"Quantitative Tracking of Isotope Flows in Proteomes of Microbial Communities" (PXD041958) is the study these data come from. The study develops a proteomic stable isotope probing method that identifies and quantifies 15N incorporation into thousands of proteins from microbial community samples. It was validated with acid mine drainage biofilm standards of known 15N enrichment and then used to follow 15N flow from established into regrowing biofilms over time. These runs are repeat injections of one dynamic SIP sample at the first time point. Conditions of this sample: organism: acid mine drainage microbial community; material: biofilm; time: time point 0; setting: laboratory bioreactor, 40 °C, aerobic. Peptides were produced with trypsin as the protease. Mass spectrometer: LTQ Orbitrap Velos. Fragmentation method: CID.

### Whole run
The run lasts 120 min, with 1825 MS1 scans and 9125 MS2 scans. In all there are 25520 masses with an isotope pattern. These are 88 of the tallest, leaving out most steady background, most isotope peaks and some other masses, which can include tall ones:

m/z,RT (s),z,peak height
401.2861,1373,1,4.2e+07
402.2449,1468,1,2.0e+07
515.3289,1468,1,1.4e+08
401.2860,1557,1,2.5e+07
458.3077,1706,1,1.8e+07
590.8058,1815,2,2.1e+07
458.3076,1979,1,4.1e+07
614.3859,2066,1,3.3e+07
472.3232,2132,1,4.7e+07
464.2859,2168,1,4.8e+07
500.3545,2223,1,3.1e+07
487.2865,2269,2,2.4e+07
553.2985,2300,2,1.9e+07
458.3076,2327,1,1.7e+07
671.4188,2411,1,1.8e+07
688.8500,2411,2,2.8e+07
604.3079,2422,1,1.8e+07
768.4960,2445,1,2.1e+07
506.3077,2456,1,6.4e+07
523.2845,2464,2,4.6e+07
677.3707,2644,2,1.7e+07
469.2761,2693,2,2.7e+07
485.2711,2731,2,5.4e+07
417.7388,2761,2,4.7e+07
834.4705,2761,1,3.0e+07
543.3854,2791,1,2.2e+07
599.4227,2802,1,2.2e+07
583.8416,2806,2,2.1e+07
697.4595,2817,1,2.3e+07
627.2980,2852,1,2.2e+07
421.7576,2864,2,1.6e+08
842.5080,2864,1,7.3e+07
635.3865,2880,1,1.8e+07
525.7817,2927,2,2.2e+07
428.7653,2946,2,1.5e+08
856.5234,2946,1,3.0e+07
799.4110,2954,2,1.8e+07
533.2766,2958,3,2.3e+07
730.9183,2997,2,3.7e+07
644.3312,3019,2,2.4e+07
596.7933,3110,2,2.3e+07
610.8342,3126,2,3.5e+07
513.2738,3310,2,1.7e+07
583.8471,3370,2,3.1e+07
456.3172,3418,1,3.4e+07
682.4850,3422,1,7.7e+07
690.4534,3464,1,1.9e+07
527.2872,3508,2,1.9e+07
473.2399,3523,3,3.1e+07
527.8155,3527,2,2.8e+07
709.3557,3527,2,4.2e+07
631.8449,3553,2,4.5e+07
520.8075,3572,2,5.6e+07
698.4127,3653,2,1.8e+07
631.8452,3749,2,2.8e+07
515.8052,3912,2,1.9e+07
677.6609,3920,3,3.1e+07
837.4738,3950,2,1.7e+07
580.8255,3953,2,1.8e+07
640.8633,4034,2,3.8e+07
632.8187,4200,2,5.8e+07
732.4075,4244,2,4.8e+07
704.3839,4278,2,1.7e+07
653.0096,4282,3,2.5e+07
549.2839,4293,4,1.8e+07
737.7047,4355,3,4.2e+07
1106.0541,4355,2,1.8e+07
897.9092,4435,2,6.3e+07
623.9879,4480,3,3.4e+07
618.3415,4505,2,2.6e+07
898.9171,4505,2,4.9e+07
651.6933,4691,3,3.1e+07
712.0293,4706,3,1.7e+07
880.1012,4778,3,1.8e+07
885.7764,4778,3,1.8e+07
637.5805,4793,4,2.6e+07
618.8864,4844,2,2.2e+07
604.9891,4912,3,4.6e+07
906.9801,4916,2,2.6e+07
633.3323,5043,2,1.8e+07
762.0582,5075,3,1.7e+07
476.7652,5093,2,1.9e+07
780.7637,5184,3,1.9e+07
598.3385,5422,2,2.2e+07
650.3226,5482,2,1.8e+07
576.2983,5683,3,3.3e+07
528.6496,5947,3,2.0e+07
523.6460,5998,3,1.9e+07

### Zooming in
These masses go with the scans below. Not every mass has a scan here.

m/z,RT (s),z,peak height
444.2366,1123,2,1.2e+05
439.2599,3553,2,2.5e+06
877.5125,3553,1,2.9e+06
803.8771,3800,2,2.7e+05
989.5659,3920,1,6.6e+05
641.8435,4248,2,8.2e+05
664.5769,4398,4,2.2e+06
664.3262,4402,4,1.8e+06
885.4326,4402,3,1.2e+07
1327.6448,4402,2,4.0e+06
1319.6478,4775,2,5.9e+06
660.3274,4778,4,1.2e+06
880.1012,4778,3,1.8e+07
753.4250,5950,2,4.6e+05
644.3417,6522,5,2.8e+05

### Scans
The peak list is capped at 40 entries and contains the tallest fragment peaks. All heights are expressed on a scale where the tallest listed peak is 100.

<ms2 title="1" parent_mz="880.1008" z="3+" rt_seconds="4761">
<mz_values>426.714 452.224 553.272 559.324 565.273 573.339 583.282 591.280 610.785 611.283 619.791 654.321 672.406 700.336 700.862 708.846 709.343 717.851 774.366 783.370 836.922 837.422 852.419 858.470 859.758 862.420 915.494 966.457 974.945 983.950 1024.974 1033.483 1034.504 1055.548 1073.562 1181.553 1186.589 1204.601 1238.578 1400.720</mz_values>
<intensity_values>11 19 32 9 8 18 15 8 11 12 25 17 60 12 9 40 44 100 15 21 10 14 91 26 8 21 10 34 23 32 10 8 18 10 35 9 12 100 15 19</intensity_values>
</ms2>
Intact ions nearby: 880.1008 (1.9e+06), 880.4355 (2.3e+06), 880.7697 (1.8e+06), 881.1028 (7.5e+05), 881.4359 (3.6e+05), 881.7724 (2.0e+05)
Peptide call: IGAFALVGEGSAMPVGGGTNPTTTYNR, 99%
Interpreted peaks: 1204.601 [b13], 717.851 [y14²⁺], 852.419 [y7], 672.406 [b7], 709.343 [y14-NH3²⁺], 708.846 [y14-H2O²⁺], 1073.562 [b12], 966.457 [y8], 983.950 [y20²⁺], 553.272 [y4], 858.470 [b9], 619.791 [y12²⁺], 974.945 [y20-H2O²⁺], 783.370 [y15²⁺], 452.224 [y3], 1400.720 [b15], 573.339 [b6], 654.321 [y5], 1238.578 [y12], 774.366 [y15-H2O²⁺], 1186.589 [b13-H2O], 611.283 [y12-NH3²⁺], 426.714 [y7²⁺], 610.785 [y12-H2O²⁺], 915.494 [b10], 1055.548 [b12-H2O], 1024.974 [y21-NH3²⁺], 1181.553 [y11], 591.280 [y11²⁺], 1033.483 [y21²⁺]

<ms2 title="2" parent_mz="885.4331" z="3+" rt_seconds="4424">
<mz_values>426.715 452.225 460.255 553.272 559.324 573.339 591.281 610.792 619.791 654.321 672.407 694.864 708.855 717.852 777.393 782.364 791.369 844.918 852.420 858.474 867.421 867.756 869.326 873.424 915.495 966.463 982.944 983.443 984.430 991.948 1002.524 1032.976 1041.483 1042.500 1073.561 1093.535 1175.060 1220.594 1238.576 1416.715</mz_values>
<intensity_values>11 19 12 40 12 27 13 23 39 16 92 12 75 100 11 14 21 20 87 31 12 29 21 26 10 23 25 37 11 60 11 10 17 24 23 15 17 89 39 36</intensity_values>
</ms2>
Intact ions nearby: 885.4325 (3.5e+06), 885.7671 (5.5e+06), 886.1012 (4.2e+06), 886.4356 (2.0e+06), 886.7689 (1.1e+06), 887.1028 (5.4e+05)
Relative to scan 1, this peptide measures about 16.00 Da heavier. Shared peaks include that scan's y5, y7, y7²⁺, y8, y11²⁺, y12, y12²⁺ and y14²⁺. Shifted by that mass, divided by the ion's charge: that scan's b13 to 1220.594, b15 to 1416.715, y15²⁺ to 791.369, y20²⁺ to 991.948, y21²⁺ to 1041.483.
Peptide call: IGAFALVGEGSAM(ox)PVGGGTNPTTTYNR, 99%
Interpreted peaks: 717.852 [y14²⁺], 672.407 [b7], 1220.594 [b13], 852.420 [y7], 991.948 [y20²⁺], 553.272 [y4], 1238.576 [y12], 619.791 [y12²⁺], 983.443 [y20-H2O²⁺ 13C], 1416.715 [b15], 858.474 [b9], 573.339 [b6], 982.944 [y20-H2O²⁺], 966.463 [y8], 610.792 [y12-H2O²⁺], 1073.561 [b12], 791.369 [y15²⁺], 452.225 [y3], 1041.483 [y21²⁺], 654.321 [y5], 782.364 [y15-H2O²⁺], 591.281 [y11²⁺], 460.255 [b5], 426.715 [y7²⁺], 1002.524 [b11], 915.495 [b10], 1032.976 [y21-NH3²⁺]

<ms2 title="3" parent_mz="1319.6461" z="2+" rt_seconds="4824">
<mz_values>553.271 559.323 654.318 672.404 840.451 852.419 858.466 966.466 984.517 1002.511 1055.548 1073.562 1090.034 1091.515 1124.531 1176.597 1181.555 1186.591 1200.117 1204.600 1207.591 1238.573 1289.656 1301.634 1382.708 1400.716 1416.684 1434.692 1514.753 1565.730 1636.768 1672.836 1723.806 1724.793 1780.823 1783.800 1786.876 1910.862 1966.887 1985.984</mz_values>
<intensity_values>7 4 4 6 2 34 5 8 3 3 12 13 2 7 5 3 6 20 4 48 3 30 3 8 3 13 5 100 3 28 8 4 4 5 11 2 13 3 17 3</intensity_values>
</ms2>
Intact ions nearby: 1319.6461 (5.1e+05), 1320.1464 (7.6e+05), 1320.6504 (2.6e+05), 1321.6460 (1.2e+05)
The same neutral mass as scan 1, in a different charge state. The peaks in common include that scan's b13, b15, y4, y5, y7, y8, y11 and y12.
Peptide call: IGAFALVGEGSAMPVGGGTNPTTTYNR, 98%
Interpreted peaks: 1434.692 [y14], 1204.600 [b13], 852.419 [y7], 1238.573 [y12], 1565.730 [y15], 1186.591 [b13-H2O], 1966.887 [y20], 1400.716 [b15], 1786.876 [b20], 1073.562 [b12], 1055.548 [b12-H2O], 1780.823 [y18], 966.466 [y8], 1636.768 [y16], 553.271 [y4], 672.404 [b7], 1181.555 [y11], 858.466 [b9], 1124.531 [y10], 1416.684 [y14-H2O], 1723.806 [y17], 654.318 [y5], 1672.836 [b19], 984.517 [b11-H2O], 1002.511 [b11], 1514.753 [b17], 1382.708 [b15-H2O], 1176.597 [a13], 840.451 [b9-H2O], 1090.034 [y22²⁺]

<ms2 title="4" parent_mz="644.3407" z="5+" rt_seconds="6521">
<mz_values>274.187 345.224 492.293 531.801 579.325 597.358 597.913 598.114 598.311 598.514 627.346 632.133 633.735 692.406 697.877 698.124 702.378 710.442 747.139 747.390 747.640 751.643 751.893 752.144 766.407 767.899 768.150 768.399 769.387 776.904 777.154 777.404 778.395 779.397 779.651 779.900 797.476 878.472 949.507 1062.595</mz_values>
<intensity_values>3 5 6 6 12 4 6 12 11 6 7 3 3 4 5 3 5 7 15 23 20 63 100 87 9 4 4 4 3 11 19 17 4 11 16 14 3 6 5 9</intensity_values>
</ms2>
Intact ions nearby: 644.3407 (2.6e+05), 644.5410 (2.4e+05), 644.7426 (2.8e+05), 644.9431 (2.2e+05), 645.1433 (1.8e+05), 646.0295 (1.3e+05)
Peptide call: LTSEDTEELKAALTALQTESHKLADIVYK, 45%; or something unlisted, 55%
Interpreted peaks: 751.893 [b14²⁺], 766.407 [y13²⁺], 702.378 [y12²⁺], 949.507 [b18-H2O²⁺], 778.395 [b15-H2O²⁺]

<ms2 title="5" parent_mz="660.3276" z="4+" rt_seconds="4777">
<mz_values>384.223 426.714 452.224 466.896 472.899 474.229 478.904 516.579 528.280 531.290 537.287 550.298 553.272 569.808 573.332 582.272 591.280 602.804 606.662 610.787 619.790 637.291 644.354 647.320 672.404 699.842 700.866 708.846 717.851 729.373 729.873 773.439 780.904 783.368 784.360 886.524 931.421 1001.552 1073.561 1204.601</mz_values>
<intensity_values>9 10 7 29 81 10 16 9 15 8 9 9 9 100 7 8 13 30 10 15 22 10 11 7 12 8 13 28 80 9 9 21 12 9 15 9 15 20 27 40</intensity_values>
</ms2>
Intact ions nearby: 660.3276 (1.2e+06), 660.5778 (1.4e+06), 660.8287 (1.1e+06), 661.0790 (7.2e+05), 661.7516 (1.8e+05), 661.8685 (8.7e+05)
Same neutral mass as scan 1, at another charge and at about the same time. Shared peaks include scan 1's b13, y3, y4, y7²⁺, y11²⁺, y12²⁺, y14²⁺ and y15²⁺.
Peptide call: IGAFALVGEGSAMPVGGGTNPTTTYNR, 90%
Interpreted peaks: 717.851 [y14²⁺], 1204.601 [b13], 708.846 [y14-H2O²⁺], 1073.561 [b12], 619.790 [y12²⁺], 610.787 [y12-H2O²⁺], 591.280 [y11²⁺], 672.404 [b7], 637.291 [y5-NH3], 426.714 [y7²⁺], 553.272 [y4], 783.368 [y15²⁺], 582.272 [y11-H2O²⁺], 452.224 [y3], 573.332 [b6]

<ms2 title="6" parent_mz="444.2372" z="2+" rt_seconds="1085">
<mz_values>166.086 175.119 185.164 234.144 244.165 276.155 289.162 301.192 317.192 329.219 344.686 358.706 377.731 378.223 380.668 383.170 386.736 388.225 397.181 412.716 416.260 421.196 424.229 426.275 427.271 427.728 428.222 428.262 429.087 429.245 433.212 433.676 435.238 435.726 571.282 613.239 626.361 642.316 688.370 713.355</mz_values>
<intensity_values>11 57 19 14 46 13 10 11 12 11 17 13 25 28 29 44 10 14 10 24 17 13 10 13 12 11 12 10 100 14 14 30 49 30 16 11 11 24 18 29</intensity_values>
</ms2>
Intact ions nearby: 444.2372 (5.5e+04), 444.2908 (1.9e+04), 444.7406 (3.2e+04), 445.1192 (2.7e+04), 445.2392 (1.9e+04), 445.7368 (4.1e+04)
Peptide call: RVGEEAAR, 90%
Interpreted peaks: 175.119 [y1], 435.726 [parent-NH3²⁺], 713.355 [b7], 642.316 [b6], 571.282 [b5], 317.192 [y3], 428.222 [y4-H2O], 424.229 [b4-H2O]

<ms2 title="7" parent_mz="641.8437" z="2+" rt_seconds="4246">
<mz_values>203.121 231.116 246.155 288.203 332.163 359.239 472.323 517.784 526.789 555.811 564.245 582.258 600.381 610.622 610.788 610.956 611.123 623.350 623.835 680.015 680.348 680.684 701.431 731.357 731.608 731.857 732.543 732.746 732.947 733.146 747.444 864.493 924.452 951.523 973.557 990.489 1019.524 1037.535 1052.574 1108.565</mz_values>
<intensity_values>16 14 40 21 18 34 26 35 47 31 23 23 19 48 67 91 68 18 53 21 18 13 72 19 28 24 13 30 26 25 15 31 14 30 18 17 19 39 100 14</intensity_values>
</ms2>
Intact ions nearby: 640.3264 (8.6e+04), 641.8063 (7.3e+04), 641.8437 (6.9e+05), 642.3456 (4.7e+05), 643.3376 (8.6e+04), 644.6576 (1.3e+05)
Peptide call: MVTSYTQLLAR, 99%
Interpreted peaks: 1052.574 [y9], 701.431 [y6], 526.789 [y9²⁺], 246.155 [y2], 1037.535 [b9], 517.784 [y9-H2O²⁺], 359.239 [y3], 864.493 [y7], 951.523 [y8], 472.323 [y4], 564.245 [b5-H2O], 582.258 [b5], 600.381 [y5], 1019.524 [b9-H2O], 332.163 [b3], 203.121 [a2], 1108.565 [b10], 924.452 [b8], 231.116 [b2]

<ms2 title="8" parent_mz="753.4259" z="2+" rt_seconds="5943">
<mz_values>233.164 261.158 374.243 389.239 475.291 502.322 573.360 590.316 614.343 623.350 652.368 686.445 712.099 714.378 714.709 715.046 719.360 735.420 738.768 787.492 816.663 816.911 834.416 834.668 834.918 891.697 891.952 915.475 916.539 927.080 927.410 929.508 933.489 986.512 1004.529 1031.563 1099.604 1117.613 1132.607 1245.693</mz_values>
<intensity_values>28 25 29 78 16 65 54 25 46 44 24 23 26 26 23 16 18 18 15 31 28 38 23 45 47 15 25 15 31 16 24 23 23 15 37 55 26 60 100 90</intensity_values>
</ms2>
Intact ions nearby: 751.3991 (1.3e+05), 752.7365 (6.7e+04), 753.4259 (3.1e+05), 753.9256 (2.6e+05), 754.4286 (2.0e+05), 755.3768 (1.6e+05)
Peptide call: LFLTDETLAILEK, 99%
Interpreted peaks: 1132.607 [y10], 1245.693 [y11], 389.239 [y3], 502.322 [y4], 1117.613 [b10], 1031.563 [y9], 573.360 [y5], 614.343 [y11-H2O²⁺], 623.350 [y11²⁺], 1004.529 [b9], 916.539 [y8], 787.492 [y7], 374.243 [b3], 233.164 [a2], 1099.604 [b10-H2O], 261.158 [b2], 590.316 [b5], 686.445 [y6], 933.489 [b8], 719.360 [b6], 475.291 [b4], 986.512 [b9-H2O], 915.475 [b8-H2O]

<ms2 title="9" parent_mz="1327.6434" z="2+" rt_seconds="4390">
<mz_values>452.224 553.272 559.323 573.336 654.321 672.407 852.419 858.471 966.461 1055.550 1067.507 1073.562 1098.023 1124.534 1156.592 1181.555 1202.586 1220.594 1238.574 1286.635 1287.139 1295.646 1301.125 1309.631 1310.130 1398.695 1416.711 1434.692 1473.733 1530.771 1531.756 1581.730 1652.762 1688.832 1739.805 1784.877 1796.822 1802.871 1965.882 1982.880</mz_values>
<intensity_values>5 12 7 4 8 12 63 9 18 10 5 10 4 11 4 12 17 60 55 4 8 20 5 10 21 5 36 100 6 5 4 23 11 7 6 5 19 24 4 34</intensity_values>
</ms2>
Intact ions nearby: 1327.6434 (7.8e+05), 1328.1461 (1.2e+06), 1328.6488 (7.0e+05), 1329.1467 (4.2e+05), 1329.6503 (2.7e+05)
The same neutral mass as scan 2, in a different charge state. The peaks in common include that scan's b13, b15, y3, y4, y5, y7, y8 and y12.
Peptide call: IGAFALVGEGSAM(ox)PVGGGTNPTTTYNR, 99%
Interpreted peaks: 1434.692 [y14], 852.419 [y7], 1220.594 [b13], 1238.574 [y12], 1416.711 [b15], 1982.880 [y20], 1802.871 [b20], 1581.730 [y15], 1295.646 [parent-CH4SO²⁺], 1796.822 [y18], 966.461 [y8], 1202.586 [b13-H2O], 1181.555 [y11], 672.407 [b7], 553.272 [y4], 1124.534 [y10], 1652.762 [y16], 1073.562 [b12], 1055.550 [b12-H2O], 858.471 [b9], 654.321 [y5], 1688.832 [b19], 1473.733 [b16], 1739.805 [y17], 1398.695 [b15-H2O], 1784.877 [b20-H2O], 452.224 [y3], 1067.507 [y9], 1530.771 [b17], 1098.023 [y22²⁺], 1156.592 [b13-CH4SO], 573.336 [b6]

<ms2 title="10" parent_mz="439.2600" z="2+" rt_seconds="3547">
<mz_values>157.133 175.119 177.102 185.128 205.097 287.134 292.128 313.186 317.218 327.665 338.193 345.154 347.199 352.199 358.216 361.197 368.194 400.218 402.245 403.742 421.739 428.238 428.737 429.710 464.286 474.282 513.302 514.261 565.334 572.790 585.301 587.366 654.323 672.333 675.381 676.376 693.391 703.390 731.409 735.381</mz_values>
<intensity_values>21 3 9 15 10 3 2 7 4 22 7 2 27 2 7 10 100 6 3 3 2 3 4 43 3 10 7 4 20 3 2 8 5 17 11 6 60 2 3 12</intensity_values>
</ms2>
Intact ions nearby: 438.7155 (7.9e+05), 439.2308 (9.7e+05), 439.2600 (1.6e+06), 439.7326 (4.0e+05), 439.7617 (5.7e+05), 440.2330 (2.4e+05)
Peptide call: ALQTFGLK, 99%
Interpreted peaks: 693.391 [y6], 347.199 [y6²⁺], 157.133 [a2], 565.334 [y5], 185.128 [b2], 675.381 [y6-H2O], 313.186 [b3], 338.193 [y6-H2O²⁺], 317.218 [y3], 731.409 [b7], 464.286 [y4], 403.742 [y7²⁺]

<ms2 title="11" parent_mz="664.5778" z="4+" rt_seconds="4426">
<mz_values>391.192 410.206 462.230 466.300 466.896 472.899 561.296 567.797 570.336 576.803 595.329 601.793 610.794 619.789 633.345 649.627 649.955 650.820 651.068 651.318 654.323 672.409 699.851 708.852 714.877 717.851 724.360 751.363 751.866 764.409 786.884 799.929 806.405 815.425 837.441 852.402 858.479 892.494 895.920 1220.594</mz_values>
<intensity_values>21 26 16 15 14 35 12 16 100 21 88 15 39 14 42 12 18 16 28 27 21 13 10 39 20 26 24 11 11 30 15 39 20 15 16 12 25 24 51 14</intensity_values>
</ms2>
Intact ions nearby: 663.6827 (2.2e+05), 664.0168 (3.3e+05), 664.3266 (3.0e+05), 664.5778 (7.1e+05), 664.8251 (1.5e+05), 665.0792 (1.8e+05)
Peptide call: IGAFALVGEGSAM(ox)PVGGGTNPTTTYNR with an M+1 precursor, 55%; or something unlisted, 45%
Interpreted peaks: 610.794 [y12-H2O²⁺], 708.852 [y14-H2O²⁺], 717.851 [y14²⁺], 858.479 [b9], 654.323 [y5], 1220.594 [b13], 619.789 [y12²⁺], 672.409 [b7]

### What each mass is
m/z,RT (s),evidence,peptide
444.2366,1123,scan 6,RVGEEAAR
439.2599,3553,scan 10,ALQTFGLK
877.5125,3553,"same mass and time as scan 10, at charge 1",ALQTFGLK
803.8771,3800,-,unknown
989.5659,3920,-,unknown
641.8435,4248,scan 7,MVTSYTQLLAR
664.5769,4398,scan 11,IGAFALVGEGSAM(ox)PVGGGTNPTTTYNR with an M+1 precursor (uncertain)
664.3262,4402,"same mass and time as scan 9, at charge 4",IGAFALVGEGSAM(ox)PVGGGTNPTTTYNR
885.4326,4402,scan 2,IGAFALVGEGSAM(ox)PVGGGTNPTTTYNR
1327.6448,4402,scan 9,IGAFALVGEGSAM(ox)PVGGGTNPTTTYNR
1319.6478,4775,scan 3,IGAFALVGEGSAMPVGGGTNPTTTYNR
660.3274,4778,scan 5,IGAFALVGEGSAMPVGGGTNPTTTYNR
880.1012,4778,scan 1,IGAFALVGEGSAMPVGGGTNPTTTYNR
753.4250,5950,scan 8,LFLTDETLAILEK
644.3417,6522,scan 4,LTSEDTEELKAALTALQTESHKLADIVYK (only a guess)